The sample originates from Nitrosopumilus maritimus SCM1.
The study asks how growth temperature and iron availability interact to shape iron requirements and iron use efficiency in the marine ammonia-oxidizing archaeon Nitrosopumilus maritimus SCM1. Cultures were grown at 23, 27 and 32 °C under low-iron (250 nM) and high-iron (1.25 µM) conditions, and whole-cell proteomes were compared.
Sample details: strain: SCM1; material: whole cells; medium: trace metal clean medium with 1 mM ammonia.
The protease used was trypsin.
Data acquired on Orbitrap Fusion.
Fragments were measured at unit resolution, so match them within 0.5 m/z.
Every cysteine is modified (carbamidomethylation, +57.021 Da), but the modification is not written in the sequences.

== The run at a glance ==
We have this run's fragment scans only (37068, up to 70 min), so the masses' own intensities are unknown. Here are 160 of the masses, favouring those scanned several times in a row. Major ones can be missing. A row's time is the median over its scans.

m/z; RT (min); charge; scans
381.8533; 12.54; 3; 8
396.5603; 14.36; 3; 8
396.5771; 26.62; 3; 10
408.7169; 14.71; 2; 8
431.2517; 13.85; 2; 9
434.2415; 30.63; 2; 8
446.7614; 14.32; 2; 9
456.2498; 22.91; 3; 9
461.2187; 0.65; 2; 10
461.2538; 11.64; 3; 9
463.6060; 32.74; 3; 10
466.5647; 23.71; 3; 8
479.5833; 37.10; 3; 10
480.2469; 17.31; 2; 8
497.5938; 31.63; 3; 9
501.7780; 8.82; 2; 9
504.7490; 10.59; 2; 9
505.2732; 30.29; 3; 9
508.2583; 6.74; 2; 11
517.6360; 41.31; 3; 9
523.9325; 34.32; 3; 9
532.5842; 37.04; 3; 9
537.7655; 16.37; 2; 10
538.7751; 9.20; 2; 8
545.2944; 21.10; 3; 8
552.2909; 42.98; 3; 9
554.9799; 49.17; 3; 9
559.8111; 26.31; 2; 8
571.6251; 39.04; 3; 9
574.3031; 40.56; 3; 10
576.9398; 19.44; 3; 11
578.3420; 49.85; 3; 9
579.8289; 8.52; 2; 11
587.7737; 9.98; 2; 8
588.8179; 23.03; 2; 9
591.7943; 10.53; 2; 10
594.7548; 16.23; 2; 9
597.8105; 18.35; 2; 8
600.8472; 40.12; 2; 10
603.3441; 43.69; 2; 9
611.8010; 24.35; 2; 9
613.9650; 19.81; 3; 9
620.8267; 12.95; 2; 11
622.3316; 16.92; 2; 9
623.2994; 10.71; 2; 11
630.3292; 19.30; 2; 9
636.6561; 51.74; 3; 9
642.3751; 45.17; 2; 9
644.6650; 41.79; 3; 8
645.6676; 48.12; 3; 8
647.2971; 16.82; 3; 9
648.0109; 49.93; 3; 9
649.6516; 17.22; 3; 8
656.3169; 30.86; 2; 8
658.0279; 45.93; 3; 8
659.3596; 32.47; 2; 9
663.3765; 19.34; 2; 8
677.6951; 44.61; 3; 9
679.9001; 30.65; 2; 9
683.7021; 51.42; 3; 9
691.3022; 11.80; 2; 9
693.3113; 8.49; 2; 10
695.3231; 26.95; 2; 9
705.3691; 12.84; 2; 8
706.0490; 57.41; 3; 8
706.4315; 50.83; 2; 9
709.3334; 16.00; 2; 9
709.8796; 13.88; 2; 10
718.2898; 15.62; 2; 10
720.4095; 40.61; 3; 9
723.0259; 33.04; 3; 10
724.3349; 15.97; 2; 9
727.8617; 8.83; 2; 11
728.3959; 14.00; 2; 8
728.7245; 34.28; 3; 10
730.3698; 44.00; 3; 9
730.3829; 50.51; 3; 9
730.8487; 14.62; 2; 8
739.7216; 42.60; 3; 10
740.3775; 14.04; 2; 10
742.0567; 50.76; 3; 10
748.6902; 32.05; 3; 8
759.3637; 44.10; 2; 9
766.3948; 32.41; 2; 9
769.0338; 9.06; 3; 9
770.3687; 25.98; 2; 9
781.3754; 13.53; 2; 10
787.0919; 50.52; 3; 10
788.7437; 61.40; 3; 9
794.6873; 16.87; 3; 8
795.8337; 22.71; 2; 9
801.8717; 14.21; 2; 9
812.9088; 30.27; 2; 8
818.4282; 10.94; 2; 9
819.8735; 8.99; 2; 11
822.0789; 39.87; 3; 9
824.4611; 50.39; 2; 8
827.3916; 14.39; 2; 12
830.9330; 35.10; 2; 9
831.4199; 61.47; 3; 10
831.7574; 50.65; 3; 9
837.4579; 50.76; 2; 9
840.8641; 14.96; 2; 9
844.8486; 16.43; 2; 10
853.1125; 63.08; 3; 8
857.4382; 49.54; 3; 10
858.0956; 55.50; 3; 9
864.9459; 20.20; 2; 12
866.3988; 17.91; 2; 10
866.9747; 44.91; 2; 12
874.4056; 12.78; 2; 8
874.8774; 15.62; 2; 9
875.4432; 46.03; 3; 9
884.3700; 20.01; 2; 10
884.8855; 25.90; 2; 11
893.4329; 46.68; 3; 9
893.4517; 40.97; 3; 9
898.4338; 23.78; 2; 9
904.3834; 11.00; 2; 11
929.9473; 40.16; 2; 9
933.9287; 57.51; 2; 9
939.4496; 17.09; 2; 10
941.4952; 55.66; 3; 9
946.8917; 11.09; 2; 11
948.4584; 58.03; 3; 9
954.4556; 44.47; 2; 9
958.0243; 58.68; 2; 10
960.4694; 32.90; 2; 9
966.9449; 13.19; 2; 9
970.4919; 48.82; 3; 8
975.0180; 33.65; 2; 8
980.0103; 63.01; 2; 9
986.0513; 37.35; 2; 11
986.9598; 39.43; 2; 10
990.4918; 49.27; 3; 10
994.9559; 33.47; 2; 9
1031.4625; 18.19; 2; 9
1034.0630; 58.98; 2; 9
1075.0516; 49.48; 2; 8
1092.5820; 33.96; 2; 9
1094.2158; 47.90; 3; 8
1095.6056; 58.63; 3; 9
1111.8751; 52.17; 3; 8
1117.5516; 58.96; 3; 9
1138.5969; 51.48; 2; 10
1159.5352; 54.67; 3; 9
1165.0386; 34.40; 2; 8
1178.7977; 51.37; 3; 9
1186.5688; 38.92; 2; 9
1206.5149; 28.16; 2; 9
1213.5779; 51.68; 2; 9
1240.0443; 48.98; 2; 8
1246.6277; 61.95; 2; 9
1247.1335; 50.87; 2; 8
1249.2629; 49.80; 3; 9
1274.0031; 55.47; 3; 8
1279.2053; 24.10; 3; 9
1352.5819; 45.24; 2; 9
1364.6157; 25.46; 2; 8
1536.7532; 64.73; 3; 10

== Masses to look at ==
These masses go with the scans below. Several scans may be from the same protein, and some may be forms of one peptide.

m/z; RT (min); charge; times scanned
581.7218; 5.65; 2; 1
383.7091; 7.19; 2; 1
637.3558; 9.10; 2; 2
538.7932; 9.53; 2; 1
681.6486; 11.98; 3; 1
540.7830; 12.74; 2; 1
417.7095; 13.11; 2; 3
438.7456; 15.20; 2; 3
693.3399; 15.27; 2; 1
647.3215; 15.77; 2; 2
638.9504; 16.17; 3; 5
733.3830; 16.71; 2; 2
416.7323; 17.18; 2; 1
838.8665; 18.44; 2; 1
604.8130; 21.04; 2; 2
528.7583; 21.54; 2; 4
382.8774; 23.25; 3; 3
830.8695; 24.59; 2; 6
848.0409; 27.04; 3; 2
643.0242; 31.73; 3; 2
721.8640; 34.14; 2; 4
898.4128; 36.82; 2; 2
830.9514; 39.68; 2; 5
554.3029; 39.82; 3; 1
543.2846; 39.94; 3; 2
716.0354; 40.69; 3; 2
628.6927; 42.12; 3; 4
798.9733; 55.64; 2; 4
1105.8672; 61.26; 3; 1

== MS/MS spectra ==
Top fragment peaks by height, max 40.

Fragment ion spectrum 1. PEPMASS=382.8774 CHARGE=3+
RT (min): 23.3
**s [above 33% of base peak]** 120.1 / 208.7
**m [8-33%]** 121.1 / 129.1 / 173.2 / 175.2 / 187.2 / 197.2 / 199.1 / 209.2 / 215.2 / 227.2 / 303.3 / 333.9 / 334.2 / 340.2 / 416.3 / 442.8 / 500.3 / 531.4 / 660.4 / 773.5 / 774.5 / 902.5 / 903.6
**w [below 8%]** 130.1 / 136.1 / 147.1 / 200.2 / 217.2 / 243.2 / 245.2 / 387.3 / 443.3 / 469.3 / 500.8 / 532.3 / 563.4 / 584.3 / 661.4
Peaks accounted for:
120.1 immonium F
175.2 y(1)
208.7 y(3)^2
217.2 a(2)
227.2 b(2)-H2O
245.2 b(2)
303.3 y(2)
334.2 y(8)^3
387.3 y(6)^2
416.3 y(3)
442.8 y(7)-H2O^2
469.3 b(4)-H2O
500.3 y(8)^2
531.4 y(4)
532.3 y(4) 13C
660.4 y(5)
661.4 y(5) 13C
773.5 y(6)
774.5 y(6) 13C
902.5 y(7)
903.6 y(7) 13C
Candidate: FPELEDLKR [99%]

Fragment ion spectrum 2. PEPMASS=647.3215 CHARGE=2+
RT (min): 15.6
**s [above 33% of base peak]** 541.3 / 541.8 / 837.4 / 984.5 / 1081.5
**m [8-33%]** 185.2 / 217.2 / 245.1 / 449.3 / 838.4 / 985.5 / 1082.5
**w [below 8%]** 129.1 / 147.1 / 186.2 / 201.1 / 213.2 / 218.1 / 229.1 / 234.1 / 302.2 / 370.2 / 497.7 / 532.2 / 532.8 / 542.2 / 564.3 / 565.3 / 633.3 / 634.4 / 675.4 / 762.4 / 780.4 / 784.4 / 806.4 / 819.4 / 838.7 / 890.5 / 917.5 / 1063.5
Peaks accounted for:
129.1 y(1)-H2O
147.1 y(1)
185.2 a(2)
213.2 b(2)
217.2 y(2)-NH3
234.1 y(2)
449.3 y(4)
541.3 y(10)^2
564.3 y(5)
565.3 y(5) 13C
675.4 y(6)-H2O
762.4 y(7)-H2O
780.4 y(7)
819.4 y(8)-H2O
837.4 y(8)
838.4 y(8) 13C
984.5 y(9)
985.5 y(9) 13C
1063.5 y(10)-H2O
1081.5 y(10)
1082.5 y(10) 13C
Candidate: VIPFGSEDTNSK [99%]

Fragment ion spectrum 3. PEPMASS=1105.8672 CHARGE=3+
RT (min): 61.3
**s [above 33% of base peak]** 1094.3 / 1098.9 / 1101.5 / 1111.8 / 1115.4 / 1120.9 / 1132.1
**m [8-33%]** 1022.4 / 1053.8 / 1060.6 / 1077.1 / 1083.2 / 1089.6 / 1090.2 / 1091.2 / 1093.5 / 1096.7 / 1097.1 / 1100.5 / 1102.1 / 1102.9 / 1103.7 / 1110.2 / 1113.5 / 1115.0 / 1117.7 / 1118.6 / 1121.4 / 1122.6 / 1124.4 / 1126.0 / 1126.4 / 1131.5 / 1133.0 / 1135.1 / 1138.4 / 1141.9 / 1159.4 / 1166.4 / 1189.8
Peaks accounted for:
1094.3 y(19)^2
Candidate: AALTANELATTAEFFSFGTNDLTQGTFSFSR [60%]

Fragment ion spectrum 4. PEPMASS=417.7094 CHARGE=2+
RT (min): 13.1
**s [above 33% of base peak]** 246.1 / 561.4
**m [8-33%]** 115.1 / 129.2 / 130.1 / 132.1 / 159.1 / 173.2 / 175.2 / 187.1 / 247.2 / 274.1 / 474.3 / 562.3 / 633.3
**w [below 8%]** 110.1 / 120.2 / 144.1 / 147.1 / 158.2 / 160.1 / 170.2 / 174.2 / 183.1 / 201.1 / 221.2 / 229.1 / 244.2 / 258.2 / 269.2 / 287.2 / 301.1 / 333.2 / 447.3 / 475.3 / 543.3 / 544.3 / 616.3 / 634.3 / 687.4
Peaks accounted for:
158.2 y(1)-NH3
159.1 immonium W
175.2 y(1)
246.1 a(2)
274.1 b(2)
287.2 y(2)-NH3
333.2 a(3)
474.3 y(4)
475.3 y(4) 13C
543.3 y(5)-H2O
544.3 y(5)-NH3
561.4 y(5)
562.3 y(5) 13C
Candidate: SWSGLER [98%]

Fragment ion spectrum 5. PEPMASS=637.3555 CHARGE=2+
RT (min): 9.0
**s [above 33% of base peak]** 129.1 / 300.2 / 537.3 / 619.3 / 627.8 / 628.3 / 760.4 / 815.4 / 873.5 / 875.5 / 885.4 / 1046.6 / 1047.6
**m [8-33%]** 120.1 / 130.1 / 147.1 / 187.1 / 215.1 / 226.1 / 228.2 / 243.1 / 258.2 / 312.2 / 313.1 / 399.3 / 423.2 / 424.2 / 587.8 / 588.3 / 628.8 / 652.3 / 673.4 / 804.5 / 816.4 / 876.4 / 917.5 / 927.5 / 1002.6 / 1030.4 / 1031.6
Peaks accounted for:
129.1 y(1)-H2O
147.1 y(1)
228.2 b(2)
587.8 y(10)^2
628.3 precursor-H2O^2
804.5 y(7)
917.5 y(8)
927.5 b(8)
1046.6 y(9)
1047.6 y(9) 13C
Candidate: VKEIQESLEAK [98%]

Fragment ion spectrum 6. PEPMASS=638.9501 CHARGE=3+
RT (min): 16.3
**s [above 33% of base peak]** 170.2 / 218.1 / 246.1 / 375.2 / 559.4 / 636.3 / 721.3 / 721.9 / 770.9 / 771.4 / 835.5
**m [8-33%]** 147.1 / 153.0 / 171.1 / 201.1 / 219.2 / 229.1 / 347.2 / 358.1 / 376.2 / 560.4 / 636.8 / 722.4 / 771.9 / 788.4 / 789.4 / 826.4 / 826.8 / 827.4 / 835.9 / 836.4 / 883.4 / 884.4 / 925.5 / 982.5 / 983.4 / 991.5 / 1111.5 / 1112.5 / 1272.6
Peaks accounted for:
147.1 y(1)
218.1 a(2)
229.1 b(2)-NH3
246.1 b(2)
347.2 y(3)
358.1 b(3)-NH3
375.2 b(3)
376.2 b(3) 13C
559.4 y(5)
560.4 y(5) 13C
636.3 y(12)^2
721.3 y(14)^2
770.9 y(15)^2
788.4 y(8)
789.4 y(8) 13C
826.4 y(16)-H2O^2
835.5 y(16)^2
925.5 y(9)
1111.5 y(11)
1112.5 y(11) 13C
Candidate: NMEVGICGEHGGDPDSIK [99%]

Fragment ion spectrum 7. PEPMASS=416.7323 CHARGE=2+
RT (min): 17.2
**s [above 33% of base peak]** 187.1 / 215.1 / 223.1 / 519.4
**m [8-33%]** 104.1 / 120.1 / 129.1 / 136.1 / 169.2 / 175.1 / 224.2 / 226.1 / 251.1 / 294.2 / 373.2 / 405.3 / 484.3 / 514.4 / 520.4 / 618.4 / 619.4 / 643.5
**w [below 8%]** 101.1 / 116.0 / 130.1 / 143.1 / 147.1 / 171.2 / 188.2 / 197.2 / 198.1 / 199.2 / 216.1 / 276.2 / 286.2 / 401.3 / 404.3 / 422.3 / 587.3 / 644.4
Peaks accounted for:
120.1 immonium F
129.1 y(1)-H2O
147.1 y(1)
187.1 a(2)
197.2 b(2)-H2O
198.1 b(2)-NH3
215.1 b(2)
276.2 y(2)-H2O
286.2 a(3)
294.2 y(2)
404.3 y(3)-H2O
405.3 y(3)-NH3
422.3 y(3)
519.4 y(4)
520.4 y(4) 13C
618.4 y(5)
619.4 y(5) 13C
Candidate: DVVPQFK [99%]

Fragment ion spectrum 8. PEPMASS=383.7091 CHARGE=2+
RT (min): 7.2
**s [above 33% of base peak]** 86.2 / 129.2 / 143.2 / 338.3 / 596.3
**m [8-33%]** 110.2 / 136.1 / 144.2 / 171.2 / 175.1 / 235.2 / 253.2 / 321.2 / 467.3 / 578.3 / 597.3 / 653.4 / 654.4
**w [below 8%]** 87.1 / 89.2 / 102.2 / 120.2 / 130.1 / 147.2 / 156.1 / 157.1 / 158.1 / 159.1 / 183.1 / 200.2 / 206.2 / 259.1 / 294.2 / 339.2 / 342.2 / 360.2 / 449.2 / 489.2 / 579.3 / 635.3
Peaks accounted for:
120.2 immonium F
129.2 y(1)-H2O
143.2 a(2)
147.2 y(1)
171.2 b(2)
294.2 y(2)
578.3 y(5)-H2O
596.3 y(5)
597.3 y(5) 13C
635.3 y(6)-H2O
653.4 y(6)
654.4 y(6) 13C
Candidate: LGSNTFK [98%]

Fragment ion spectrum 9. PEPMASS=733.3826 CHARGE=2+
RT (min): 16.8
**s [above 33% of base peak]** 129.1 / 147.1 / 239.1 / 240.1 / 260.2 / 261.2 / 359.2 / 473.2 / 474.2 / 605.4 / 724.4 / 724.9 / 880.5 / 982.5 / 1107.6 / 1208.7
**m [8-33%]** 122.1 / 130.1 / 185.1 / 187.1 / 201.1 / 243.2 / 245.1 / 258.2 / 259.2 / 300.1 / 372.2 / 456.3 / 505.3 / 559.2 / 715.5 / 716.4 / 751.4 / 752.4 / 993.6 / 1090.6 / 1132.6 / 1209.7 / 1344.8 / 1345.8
Peaks accounted for:
129.1 y(1)-H2O
147.1 y(1)
240.1 b(2)-H2O
258.2 b(2)
359.2 b(3)
372.2 y(3)-NH3
456.3 b(4)-NH3
473.2 b(4)
605.4 y(5)
724.4 precursor-H2O^2
752.4 y(6)
880.5 y(7)
993.6 y(8)
1090.6 y(9)-NH3
1107.6 y(9)
1208.7 y(10)
1209.7 y(10) 13C
Candidate: EKTNLQFSEIEK [95%]

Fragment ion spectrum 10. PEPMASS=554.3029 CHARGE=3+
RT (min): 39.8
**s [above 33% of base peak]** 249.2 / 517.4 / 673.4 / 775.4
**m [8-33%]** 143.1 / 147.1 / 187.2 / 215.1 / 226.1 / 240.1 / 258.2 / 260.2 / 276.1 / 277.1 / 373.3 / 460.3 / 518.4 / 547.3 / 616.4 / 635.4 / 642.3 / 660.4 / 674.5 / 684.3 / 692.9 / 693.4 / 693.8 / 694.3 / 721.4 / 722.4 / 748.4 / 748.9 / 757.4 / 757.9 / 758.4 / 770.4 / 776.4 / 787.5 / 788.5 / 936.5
Peaks accounted for:
147.1 y(1)
187.2 y(3)^2
260.2 y(2)
373.3 y(3)
460.3 b(4) or y(4)
517.4 y(5)
518.4 y(5) 13C
547.3 b(5)
616.4 y(6)
642.3 b(6)-H2O
660.4 b(6)
673.4 y(7)
674.5 y(7) 13C
748.9 b(15)-H2O^2
757.4 b(7)-H2O
757.9 b(15)^2
770.4 y(8)-NH3
775.4 b(7)
776.4 b(7) 13C
787.5 y(8) or y(15)^2
Candidate: SPFQSIDVNGVGSLIK [99%]

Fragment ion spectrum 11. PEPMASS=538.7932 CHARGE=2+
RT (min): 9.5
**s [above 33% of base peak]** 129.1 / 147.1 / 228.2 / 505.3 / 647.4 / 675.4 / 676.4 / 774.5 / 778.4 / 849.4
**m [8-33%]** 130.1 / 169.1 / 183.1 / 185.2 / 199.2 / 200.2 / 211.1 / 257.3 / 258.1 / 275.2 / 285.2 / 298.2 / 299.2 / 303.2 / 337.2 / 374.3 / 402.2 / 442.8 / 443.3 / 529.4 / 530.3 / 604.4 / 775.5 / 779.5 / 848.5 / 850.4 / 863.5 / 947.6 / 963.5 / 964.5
Peaks accounted for:
129.1 y(1)-H2O
147.1 y(1) or a(2)
257.3 y(2)-H2O
258.1 y(2)-NH3
275.2 y(2) or a(3)
285.2 b(3)-H2O
303.2 b(3)
374.3 y(3)
402.2 b(4)
505.3 y(4)
604.4 y(5)
675.4 y(6)
676.4 y(6) 13C
774.5 y(7)
775.5 y(7) 13C
Candidate: SSQVAVMVQK [99%]

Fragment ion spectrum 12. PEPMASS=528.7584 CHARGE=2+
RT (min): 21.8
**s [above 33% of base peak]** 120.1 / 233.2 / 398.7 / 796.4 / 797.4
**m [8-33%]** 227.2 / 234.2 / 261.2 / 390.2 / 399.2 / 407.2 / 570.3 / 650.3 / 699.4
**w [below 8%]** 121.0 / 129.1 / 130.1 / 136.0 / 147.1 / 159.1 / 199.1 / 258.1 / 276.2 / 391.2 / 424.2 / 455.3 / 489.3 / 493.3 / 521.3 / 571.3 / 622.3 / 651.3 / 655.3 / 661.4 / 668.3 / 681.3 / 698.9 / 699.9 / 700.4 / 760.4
Peaks accounted for:
129.1 y(1)-H2O
136.0 immonium Y
147.1 y(1)
233.2 a(2)
258.1 y(2)-H2O
261.2 b(2)
276.2 y(2)
390.2 y(3)-NH3
391.2 y(3)-NH3 13C
398.7 y(6)^2
407.2 y(3)
455.3 y(7)^2
570.3 y(4)
571.3 y(4) 13C
622.3 a(5)
650.3 b(5)
651.3 b(5) 13C
681.3 y(5)-H2O
699.4 y(5)
796.4 y(6)
797.4 y(6) 13C
Candidate: FLPEYMEK [99%]

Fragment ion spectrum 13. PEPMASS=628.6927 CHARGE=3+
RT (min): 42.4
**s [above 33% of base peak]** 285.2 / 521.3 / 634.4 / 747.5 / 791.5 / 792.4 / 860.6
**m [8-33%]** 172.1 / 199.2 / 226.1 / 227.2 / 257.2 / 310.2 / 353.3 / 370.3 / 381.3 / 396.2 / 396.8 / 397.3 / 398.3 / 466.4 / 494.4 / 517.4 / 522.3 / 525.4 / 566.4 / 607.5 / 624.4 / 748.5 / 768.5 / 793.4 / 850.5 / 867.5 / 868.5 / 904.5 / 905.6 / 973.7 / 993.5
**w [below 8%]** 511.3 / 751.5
Peaks accounted for:
199.2 a(2)
227.2 b(2)
257.2 y(2)-H2O
396.2 y(6)^2
525.4 b(5)
566.4 y(4)
751.5 b(7)-NH3
768.5 b(7)
791.5 y(6)
792.4 y(6) 13C
850.5 b(8)-NH3
860.6 b(15)-H2O^2
867.5 b(8)
868.5 b(8) 13C
904.5 y(7)
905.6 y(7) 13C
Candidate: LLNALENVIIPQYQQK [90%]

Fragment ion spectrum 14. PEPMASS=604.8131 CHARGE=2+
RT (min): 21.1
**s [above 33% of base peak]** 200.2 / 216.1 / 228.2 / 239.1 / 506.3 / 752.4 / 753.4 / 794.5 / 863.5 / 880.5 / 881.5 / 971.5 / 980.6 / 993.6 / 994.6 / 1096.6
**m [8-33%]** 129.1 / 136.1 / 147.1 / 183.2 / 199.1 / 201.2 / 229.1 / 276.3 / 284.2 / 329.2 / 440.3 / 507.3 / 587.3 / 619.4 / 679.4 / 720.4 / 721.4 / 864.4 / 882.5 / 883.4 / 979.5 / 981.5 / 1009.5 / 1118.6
Relative to scan 9, this peptide measures about 257.14 Da lighter. Shared peaks include that scan's y(1), y(6), y(7) and y(8). Moved by the same mass: that scan's b(4) to 216.1 (b(2) here).
Peaks accounted for:
129.1 y(1)-H2O
147.1 y(1)
199.1 b(2)-NH3
216.1 b(2)
276.3 y(2)
329.2 b(3)
440.3 b(4)-NH3
587.3 b(5)-NH3 or y(5)-H2O
752.4 y(6)
753.4 y(6) 13C
880.5 y(7)
993.6 y(8)
994.6 y(8) 13C
Candidate: TNLQFSEIEK [99%]

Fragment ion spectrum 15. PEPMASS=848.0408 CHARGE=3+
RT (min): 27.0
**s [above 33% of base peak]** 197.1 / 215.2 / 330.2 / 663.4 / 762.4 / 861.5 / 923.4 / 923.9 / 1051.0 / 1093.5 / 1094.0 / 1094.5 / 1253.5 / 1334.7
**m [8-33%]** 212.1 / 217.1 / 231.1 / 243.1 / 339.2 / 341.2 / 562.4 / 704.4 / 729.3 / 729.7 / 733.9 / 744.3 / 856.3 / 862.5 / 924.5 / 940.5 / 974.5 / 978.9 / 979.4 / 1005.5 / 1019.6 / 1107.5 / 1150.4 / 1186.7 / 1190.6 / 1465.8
Peaks accounted for:
215.2 a(2)
243.1 b(2)
339.2 b(3)-H2O
729.7 y(18)^3
762.4 b(13)^2
856.3 y(7)
923.4 y(15)^2
979.4 y(16)-NH3^2 or y(16)-H2O^2
1019.6 y(8)
1093.5 y(18)^2
1150.4 y(19)^2
1190.6 b(10)
1253.5 y(10)
Candidate: EINPNEPVCHVSFYEADAYCK [90%]

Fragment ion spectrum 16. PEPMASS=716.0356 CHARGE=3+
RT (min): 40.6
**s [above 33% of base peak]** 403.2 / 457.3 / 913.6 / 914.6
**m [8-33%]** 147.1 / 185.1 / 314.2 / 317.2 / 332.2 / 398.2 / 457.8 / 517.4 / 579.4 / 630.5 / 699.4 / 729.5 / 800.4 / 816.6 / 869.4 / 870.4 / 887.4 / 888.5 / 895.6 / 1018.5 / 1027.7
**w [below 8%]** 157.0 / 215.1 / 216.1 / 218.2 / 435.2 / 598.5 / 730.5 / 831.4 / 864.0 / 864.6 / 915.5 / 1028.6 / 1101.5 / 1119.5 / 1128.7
Peaks accounted for:
147.1 y(1)
157.0 a(2)
185.1 b(2)
218.2 y(2)
314.2 b(3)-H2O
317.2 y(3)
332.2 b(3)
403.2 b(4)
457.3 y(9)^2
517.4 y(5)
630.5 y(6)
729.5 y(7)
730.5 y(7) 13C
800.4 b(8)
816.6 y(8)
869.4 b(9)-H2O
887.4 b(9)
888.5 b(9) 13C
895.6 y(9)-H2O
913.6 y(9)
914.6 y(9) 13C
1018.5 b(10)
1027.7 y(10)
1028.6 y(10) 13C
1101.5 b(11)-H2O
1119.5 b(11)
1128.7 y(11)
Candidate: SPFAPGNESMTNPSVLSLVAK [99%]

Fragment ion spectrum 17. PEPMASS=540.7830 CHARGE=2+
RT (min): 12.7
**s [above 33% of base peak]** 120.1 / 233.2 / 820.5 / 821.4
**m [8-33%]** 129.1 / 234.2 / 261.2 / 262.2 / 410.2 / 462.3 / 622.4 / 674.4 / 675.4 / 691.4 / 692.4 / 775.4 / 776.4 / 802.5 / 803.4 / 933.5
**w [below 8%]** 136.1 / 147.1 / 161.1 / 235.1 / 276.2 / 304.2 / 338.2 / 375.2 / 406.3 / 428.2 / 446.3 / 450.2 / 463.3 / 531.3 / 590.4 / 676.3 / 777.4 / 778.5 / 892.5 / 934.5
Peaks accounted for:
129.1 y(1)-H2O
147.1 y(1)
233.2 a(2)
261.2 b(2)
262.2 y(2)
375.2 y(3)
462.3 y(4)
590.4 y(5)
674.4 y(6)-NH3
691.4 y(6)
692.4 y(6) 13C
802.5 b(7)-NH3 or y(7)-H2O
820.5 y(7)
821.4 y(7) 13C
933.5 y(8)
934.5 b(8)
Candidate: FIETQSLDK [99%]

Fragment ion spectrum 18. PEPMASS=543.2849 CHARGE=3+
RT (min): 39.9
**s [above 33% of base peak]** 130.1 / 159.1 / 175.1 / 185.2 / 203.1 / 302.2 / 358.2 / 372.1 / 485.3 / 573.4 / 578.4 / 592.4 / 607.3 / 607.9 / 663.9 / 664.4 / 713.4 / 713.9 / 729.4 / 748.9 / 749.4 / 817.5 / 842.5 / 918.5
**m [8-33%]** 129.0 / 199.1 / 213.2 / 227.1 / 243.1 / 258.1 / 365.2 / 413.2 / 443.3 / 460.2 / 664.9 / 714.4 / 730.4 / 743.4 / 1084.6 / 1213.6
Peaks accounted for:
129.0 y(1)-H2O
175.1 a(2)
203.1 b(2)
258.1 y(2)-H2O
302.2 b(3)
365.2 y(6)^2
443.3 y(11)^3
592.4 y(5)
607.3 y(10)^2
663.9 y(11)^2
713.4 y(12)^2
729.4 y(6)
730.4 y(6) 13C
748.9 y(13)^2
842.5 y(7)
1084.6 y(9)
1213.6 y(10)
Candidate: MAVLEELIHSTQEK [99%]

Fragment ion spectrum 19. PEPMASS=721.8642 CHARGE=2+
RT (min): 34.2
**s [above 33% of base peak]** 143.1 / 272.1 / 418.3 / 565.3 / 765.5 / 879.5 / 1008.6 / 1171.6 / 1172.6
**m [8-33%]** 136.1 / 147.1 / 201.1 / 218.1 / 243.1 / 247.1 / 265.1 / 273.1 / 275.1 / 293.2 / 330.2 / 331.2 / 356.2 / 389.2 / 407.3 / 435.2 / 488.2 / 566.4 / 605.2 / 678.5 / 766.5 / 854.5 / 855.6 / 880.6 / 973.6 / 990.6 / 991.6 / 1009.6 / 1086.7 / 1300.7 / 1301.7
Peaks accounted for:
136.1 immonium Y
143.1 b(2)
147.1 y(1)
201.1 y(2)-NH3
218.1 y(2)
272.1 b(3)
331.2 y(3)
407.3 a(4)
418.3 y(4)
435.2 b(4)
565.3 y(5)
566.4 y(5) 13C
678.5 y(6)
765.5 y(7)
766.5 y(7) 13C
879.5 y(8)
880.6 y(8) 13C
990.6 y(9)-H2O
991.6 y(9)-NH3
1008.6 y(9)
1009.6 y(9) 13C
1171.6 y(10)
1172.6 y(10) 13C
1300.7 y(11)
1301.7 y(11) 13C
Candidate: AAEYENSIFSLAK [99%]

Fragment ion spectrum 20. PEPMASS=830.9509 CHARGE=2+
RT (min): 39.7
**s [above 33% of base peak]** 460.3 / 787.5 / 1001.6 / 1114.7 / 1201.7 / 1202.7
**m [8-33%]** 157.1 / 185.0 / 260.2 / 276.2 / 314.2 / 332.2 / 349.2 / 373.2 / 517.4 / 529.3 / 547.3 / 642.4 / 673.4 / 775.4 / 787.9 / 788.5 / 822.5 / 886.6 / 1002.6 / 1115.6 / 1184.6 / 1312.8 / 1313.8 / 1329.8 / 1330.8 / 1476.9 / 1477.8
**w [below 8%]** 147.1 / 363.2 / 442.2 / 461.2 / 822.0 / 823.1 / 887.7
Same neutral mass as scan 10, at another charge and at about the same time. Recurring here: scan 10's b(5), b(7), y(1), y(2), y(3), y(5) and y(7).
Peaks accounted for:
147.1 y(1)
157.1 a(2)
185.0 b(2)
260.2 y(2)
314.2 b(3)-H2O
332.2 b(3)
373.2 y(3)
442.2 b(4)-H2O
460.3 b(4) or y(4)
517.4 y(5)
529.3 b(5)-H2O
547.3 b(5)
642.4 b(6)-H2O
673.4 y(7)
775.4 b(7)
787.5 y(8)
822.0 precursor-H2O^2
886.6 y(9)
887.7 y(9) 13C
1001.6 y(10)
1002.6 y(10) 13C
1114.7 y(11)
1115.6 y(11) 13C
1184.6 b(12)-NH3
1201.7 y(12)
1202.7 y(12) 13C
1312.8 y(13)-NH3
1313.8 y(13)-NH3 13C
1329.8 y(13)
1330.8 y(13) 13C
1476.9 y(14)
1477.8 y(14) 13C
Candidate: SPFQSIDVNGVGSLIK [99%]

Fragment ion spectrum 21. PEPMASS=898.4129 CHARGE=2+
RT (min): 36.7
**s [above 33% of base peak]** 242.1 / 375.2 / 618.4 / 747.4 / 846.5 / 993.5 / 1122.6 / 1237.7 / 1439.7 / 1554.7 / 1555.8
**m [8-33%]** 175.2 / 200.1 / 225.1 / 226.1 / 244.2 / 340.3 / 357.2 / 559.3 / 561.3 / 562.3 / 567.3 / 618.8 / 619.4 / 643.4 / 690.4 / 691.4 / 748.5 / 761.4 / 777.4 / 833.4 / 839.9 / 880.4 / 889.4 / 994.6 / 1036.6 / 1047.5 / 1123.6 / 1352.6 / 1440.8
Peaks accounted for:
175.2 y(1)
225.1 b(2)-NH3
242.1 b(2)
340.3 b(3)-NH3
357.2 b(3)
375.2 y(3)
559.3 b(5)
561.3 y(4)
618.4 y(5)
747.4 y(6)
748.5 y(6) 13C
846.5 y(7)
889.4 precursor-H2O^2
993.5 y(8)
994.6 y(8) 13C
1122.6 y(9)
1123.6 y(9) 13C
1237.7 y(10)
1352.6 y(11)
1439.7 y(12)
1440.8 y(12) 13C
1554.7 y(13)
1555.8 y(13) 13C
Candidate: LQDSDDEFVEGWSIR [99%]

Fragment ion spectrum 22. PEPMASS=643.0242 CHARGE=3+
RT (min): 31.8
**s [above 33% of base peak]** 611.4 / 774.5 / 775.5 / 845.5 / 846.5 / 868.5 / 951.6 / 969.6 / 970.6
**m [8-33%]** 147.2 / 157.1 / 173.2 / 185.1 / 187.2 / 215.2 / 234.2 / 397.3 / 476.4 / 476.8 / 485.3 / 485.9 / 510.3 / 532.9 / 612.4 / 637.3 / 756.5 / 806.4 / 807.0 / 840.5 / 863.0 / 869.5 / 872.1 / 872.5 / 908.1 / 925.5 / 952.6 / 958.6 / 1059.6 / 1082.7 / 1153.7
Peaks accounted for:
147.2 y(1)
157.1 a(2)
185.1 b(2)
234.2 y(2)
397.3 y(3)
476.4 b(9)-H2O^2
485.3 b(9)^2
510.3 y(4)
532.9 b(10)-H2O^2
611.4 y(5)
612.4 y(5) 13C
637.3 precursor-H2O^3
756.5 y(6)-H2O
774.5 y(6)
775.5 y(6) 13C
806.4 y(14)-H2O^2
845.5 y(7)
846.5 y(7) 13C
863.0 y(15)-H2O^2
868.5 b(8)
869.5 b(8) 13C
872.1 y(15)^2
951.6 b(9)-H2O
952.6 b(9)-H2O 13C
958.6 y(8)
969.6 b(9)
970.6 b(9) 13C
1059.6 y(9)
1082.7 b(10)
1153.7 b(11)
Candidate: LALRPTSETLAYTLYSK [99%]

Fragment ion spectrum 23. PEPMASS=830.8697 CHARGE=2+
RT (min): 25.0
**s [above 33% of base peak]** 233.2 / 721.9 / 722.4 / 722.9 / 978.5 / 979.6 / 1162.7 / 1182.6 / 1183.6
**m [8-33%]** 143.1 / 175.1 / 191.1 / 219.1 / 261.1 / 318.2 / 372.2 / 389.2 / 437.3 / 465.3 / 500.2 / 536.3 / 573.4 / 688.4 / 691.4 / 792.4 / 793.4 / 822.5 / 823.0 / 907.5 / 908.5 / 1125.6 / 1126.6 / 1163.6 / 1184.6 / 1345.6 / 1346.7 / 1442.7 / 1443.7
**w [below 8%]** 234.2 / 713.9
Peaks accounted for:
175.1 y(1)
191.1 a(2)
219.1 b(2)
536.3 b(5)
691.4 y(6)
721.9 y(13)^2
792.4 y(7)
793.4 y(7) 13C
907.5 y(8)
908.5 y(8) 13C
978.5 y(9)
979.6 y(9) 13C
1125.6 y(10)
1126.6 y(10) 13C
1182.6 y(11)
1183.6 y(11) 13C
1345.6 y(12)
1442.7 y(13)
Candidate: SMPYGFADTNSSIDR [99%]

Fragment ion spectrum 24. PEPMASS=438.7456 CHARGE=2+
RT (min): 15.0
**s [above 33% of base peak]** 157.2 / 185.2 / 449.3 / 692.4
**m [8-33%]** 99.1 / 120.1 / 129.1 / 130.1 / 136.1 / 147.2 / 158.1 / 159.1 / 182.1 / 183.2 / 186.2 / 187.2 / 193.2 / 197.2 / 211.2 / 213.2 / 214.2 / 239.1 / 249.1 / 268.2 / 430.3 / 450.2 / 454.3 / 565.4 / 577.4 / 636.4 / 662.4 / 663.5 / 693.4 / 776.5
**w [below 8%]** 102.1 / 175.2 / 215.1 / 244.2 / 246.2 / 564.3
Peaks accounted for:
129.1 y(1)-H2O
136.1 immonium Y
147.2 y(1)
157.2 a(2)
185.2 b(2)
246.2 y(2)
577.4 y(5)
692.4 y(6)
693.4 y(6) 13C
Candidate: LADYAPVK [99%]

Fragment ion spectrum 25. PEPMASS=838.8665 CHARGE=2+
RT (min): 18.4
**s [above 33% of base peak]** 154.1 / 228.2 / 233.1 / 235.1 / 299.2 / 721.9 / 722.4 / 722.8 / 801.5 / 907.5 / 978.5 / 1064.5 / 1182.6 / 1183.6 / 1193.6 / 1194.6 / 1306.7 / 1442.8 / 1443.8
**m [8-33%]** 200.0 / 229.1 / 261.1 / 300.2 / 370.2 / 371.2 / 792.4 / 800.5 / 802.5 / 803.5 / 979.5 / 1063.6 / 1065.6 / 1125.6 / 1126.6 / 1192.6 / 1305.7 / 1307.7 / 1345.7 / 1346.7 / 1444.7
Relative to scan 23, this peptide measures about 15.99 Da heavier. Shared peaks include scan 23's y(7), y(8), y(9), y(10), y(11), y(12), y(13) and y(13)^2. Moved by the same mass: that scan's b(2) to 235.1.
Peaks accounted for:
235.1 b(2)
721.9 y(13)^2
792.4 y(7)
907.5 y(8)
978.5 y(9)
979.5 y(9) 13C
1125.6 y(10)
1182.6 y(11)
1183.6 y(11) 13C
1345.7 y(12)
1442.8 y(13)
Candidate: SM[Oxidation]PYGFADTNSSIDR [99%]

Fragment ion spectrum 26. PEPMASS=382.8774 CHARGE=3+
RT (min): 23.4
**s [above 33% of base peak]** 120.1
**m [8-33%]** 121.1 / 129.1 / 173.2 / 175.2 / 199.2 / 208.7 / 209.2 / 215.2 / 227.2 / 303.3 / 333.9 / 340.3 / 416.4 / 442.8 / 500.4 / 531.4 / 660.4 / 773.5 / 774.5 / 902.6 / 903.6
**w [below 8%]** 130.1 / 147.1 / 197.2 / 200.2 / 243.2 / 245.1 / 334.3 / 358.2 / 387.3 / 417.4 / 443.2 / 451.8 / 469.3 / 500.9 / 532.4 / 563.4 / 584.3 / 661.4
Same precursor as scan 1 and at about the same time. Recurring here: that scan's y(3)^2, y(4), y(5), y(6), y(6)^2, y(7), y(8)^2 and y(8)^3.
Peaks accounted for:
120.1 immonium F
175.2 y(1)
208.7 y(3)^2
227.2 b(2)-H2O
245.1 b(2)
303.3 y(2)
333.9 y(8)^3
387.3 y(6)^2
416.4 y(3)
417.4 y(3) 13C
442.8 y(7)-H2O^2
451.8 y(7)^2
469.3 b(4)-H2O
500.4 y(8)^2
531.4 y(4)
532.4 y(4) 13C
660.4 y(5)
661.4 y(5) 13C
773.5 y(6)
774.5 y(6) 13C
902.6 y(7)
903.6 y(7) 13C
Candidate: FPELEDLKR [99%]

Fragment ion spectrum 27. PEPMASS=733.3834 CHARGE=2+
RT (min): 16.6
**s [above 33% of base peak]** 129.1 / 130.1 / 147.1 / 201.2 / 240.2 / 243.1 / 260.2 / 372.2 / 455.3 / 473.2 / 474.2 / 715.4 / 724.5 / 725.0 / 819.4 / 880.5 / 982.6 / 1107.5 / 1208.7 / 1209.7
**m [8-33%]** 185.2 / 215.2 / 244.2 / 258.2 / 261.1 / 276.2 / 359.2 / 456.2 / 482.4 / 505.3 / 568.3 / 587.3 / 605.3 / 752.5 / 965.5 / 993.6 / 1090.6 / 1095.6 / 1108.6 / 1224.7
The same precursor as scan 9 and at about the same time. The peaks in common include that scan's b(4), y(1), y(5), y(6), y(7), y(8), y(9) and y(10).
Peaks accounted for:
129.1 y(1)-H2O
147.1 y(1)
240.2 b(2)-H2O
258.2 b(2)
276.2 y(2)
359.2 b(3)
455.3 b(4)-H2O
473.2 b(4)
568.3 b(5)-H2O
587.3 y(5)-H2O
605.3 y(5)
724.5 precursor-H2O^2
752.5 y(6)
880.5 y(7)
993.6 y(8)
1090.6 y(9)-NH3
1107.5 y(9)
1108.6 y(9) 13C
1208.7 y(10)
Candidate: EKTNLQFSEIEK [99%]

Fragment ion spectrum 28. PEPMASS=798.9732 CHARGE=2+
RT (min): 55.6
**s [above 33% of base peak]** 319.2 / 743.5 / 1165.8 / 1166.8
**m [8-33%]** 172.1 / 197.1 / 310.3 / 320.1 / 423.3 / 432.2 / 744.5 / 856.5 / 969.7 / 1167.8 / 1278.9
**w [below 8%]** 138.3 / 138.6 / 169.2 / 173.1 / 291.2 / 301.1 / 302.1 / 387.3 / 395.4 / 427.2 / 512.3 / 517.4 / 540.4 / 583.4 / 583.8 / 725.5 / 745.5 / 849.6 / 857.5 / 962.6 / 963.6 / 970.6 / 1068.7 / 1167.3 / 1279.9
Peaks accounted for:
172.1 b(2)
291.2 a(3)
301.1 b(3)-H2O
302.1 b(3)-NH3
319.2 b(3)
432.2 b(4)
512.3 b(5)-NH3
517.4 y(5)
583.4 y(11)^2
725.5 y(7)-H2O
743.5 y(7)
744.5 y(7) 13C
856.5 y(8)
857.5 y(8) 13C
969.7 y(9)
970.6 y(9) 13C
1068.7 y(10)
1165.8 y(11)
1166.8 y(11) 13C
1278.9 y(12)
1279.9 y(12) 13C
Candidate: NGFLPVLIPESLLGK [99%]

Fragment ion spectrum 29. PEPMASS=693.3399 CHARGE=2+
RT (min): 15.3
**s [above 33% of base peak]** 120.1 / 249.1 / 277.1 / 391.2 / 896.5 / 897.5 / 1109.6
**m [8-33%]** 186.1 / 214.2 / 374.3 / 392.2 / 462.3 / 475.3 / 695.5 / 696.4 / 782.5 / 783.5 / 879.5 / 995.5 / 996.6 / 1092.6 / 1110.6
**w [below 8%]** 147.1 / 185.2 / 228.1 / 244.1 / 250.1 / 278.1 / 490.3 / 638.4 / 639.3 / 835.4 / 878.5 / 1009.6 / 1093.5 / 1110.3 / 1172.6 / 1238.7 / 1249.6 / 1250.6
Peaks accounted for:
147.1 y(1)
249.1 a(2)
277.1 b(2)
374.3 y(4)
391.2 b(3)
392.2 b(3) 13C
462.3 a(4)
475.3 y(5)
490.3 b(4)
638.4 y(6)
695.5 y(7)
696.4 y(7) 13C
782.5 y(8)
783.5 y(8) 13C
878.5 y(9)-H2O
879.5 y(9)-NH3
896.5 y(9)
897.5 y(9) 13C
995.5 y(10)
996.6 y(10) 13C
1092.6 y(11)-NH3
1093.5 y(11)-NH3 13C
1109.6 y(11)
1238.7 y(12)
Candidate: FENVNSGYTGGIK [99%]

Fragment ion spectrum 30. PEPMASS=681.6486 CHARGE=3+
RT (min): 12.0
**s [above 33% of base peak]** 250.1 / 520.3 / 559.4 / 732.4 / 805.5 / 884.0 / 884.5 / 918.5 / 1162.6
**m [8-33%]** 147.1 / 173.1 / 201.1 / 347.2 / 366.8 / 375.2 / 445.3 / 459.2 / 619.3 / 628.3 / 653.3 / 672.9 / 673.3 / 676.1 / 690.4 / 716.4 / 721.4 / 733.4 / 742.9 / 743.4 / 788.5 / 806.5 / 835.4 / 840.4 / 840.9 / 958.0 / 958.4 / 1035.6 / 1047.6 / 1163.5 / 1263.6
Against scan 6, this peptide measures about 128.10 Da heavier. The peaks in common include scan 6's y(1), y(3), y(5), y(8), y(14)^2 and y(16)^2.
Peaks accounted for:
147.1 y(1)
347.2 y(3)
445.3 y(4)-NH3
559.4 y(5)
619.3 b(11)-H2O^2
628.3 b(11)^2
721.4 y(14)^2
742.9 b(14)^2
788.5 y(8)
835.4 y(16)^2
958.0 y(18)^2
Candidate: KNMEVGICGEHGGDPDSIK [90%]

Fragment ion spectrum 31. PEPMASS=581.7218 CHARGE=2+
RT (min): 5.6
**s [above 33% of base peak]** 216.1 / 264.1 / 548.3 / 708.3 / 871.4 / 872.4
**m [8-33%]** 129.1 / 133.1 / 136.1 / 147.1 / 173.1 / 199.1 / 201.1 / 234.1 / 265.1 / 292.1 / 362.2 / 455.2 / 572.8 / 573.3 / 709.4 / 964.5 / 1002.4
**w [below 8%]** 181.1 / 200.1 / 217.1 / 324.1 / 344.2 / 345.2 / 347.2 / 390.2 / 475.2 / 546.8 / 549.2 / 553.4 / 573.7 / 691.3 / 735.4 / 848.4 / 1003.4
Peaks accounted for:
129.1 y(1)-H2O
133.1 a(1)
136.1 immonium Y
147.1 y(1)
234.1 y(2)
264.1 a(2)
292.1 b(2)
344.2 y(3)-H2O
345.2 y(3)-NH3
362.2 y(3)
455.2 b(3)
548.3 y(5)
549.2 y(5) 13C
572.8 precursor-H2O^2
691.3 y(6)-NH3
708.3 y(6)
709.4 y(6) 13C
871.4 y(7)
872.4 y(7) 13C
1002.4 y(8)
1003.4 y(8) 13C
Candidate: CMYCGEQSK [99%]

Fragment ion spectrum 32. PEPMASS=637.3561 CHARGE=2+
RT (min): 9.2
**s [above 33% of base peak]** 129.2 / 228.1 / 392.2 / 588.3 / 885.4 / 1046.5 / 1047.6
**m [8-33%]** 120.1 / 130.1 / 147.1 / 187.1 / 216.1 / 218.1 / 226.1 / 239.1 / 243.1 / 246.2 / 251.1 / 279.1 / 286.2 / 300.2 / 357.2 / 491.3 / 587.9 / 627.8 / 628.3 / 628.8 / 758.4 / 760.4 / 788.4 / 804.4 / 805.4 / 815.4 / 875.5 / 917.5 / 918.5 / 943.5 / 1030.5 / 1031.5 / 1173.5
Same precursor as scan 5 and at about the same time. Shared peaks include that scan's b(2), y(1), y(7), y(8), y(9) and y(10)^2.
Peaks accounted for:
129.2 y(1)-H2O
147.1 y(1)
218.1 y(2)
228.1 b(2)
357.2 b(3)
588.3 y(10)^2
628.3 precursor-H2O^2
804.4 y(7)
805.4 y(7) 13C
917.5 y(8)
918.5 y(8) 13C
1046.5 y(9)
1047.6 y(9) 13C
Candidate: VKEIQESLEAK [99%]

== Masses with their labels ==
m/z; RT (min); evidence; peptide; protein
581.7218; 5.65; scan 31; CMYCGEQSK; proS
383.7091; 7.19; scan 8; LGSNTFK; Uncharacterized protein (A9A2M4)
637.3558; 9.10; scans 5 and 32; VKEIQESLEAK; proS
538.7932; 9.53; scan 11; SSQVAVMVQK; atpD
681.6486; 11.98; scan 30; KNMEVGICGEHGGDPDSIK; pyruvate, phosphate dikinase (A9A2D6)
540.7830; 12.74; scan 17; FIETQSLDK; Sulfatase-modifying factor enzyme domain-containing protein (A9A3C4)
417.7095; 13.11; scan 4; SWSGLER; Galactose-1-phosphate uridylyltransferase (A9A221)
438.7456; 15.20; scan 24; LADYAPVK; proS
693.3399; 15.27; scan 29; FENVNSGYTGGIK; Uncharacterized protein (A9A2M4)
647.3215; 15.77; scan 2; VIPFGSEDTNSK; proS
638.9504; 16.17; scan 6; NMEVGICGEHGGDPDSIK; pyruvate, phosphate dikinase (A9A2D6)
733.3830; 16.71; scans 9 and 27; EKTNLQFSEIEK; proS
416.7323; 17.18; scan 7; DVVPQFK; Uncharacterized protein (A9A2M4)
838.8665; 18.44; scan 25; SM[Oxidation]PYGFADTNSSIDR; atpD
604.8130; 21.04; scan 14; TNLQFSEIEK; proS
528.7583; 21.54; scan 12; FLPEYMEK; pyruvate, phosphate dikinase (A9A2D6)
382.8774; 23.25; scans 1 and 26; FPELEDLKR; Uncharacterized protein (A9A2M4)
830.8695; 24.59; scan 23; SMPYGFADTNSSIDR; atpD
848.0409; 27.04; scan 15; EINPNEPVCHVSFYEADAYCK; Sulfatase-modifying factor enzyme domain-containing protein (A9A3C4)
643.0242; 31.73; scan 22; LALRPTSETLAYTLYSK; proS
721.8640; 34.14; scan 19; AAEYENSIFSLAK; atpD
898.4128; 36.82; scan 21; LQDSDDEFVEGWSIR; Galactose-1-phosphate uridylyltransferase (A9A221)
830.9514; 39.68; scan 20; SPFQSIDVNGVGSLIK; pyruvate, phosphate dikinase (A9A2D6)
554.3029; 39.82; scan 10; SPFQSIDVNGVGSLIK; pyruvate, phosphate dikinase (A9A2D6)
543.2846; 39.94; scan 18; MAVLEELIHSTQEK; Uncharacterized protein (A9A2M4)
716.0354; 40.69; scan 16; SPFAPGNESMTNPSVLSLVAK; Galactose-1-phosphate uridylyltransferase (A9A221)
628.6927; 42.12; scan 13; LLNALENVIIPQYQQK; atpD
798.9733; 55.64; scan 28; NGFLPVLIPESLLGK; proS
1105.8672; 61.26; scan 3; AALTANELATTAEFFSFGTNDLTQGTFSFSR (uncertain); pyruvate, phosphate dikinase (A9A2D6), if the peptide is right

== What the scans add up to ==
- Scans 1, 7, 8, 18, 26 and 29: 5 peptides of Uncharacterized protein (Nmar_1367, A9A2M4). These scans cover residues 51-57, 76-84, 178-204 and 368-374 of its 398 residues.
- Scans 2, 5, 9, 14, 22, 24, 27, 28, 31 and 32: 8 peptides of Proline--tRNA ligase (proS, A9A3C5). These scans cover residues 29-36, 67-81, 108-124, 312-322, 373-384 and 451-471 of its 480 residues.
- Scans 4, 16 and 21: 3 peptides of Galactose-1-phosphate uridylyltransferase (Nmar_0538, A9A221). These scans cover residues 29-49, 56-70 and 299-305 of its 338 residues.
- Scans 6, 10, 12, 20 and 30: 4 peptides of pyruvate, phosphate dikinase (Nmar_0951, A9A2D6). These scans cover residues 795-802, 808-823 and 834-852 of its 887 residues. Scan 3 may belong here too.
- Scans 11, 13, 19, 23 and 25: 4 peptides of A-type ATP synthase subunit D (atpD, A9A2Q8). These scans cover residues 20-29, 116-130, 145-157 and 165-180 of its 209 residues.
- Scans 15 and 17: 2 peptides of Sulfatase-modifying factor enzyme domain-containing protein (Nmar_0657, A9A3C4). These scans cover residues 121-129 and 275-295 of its 436 residues.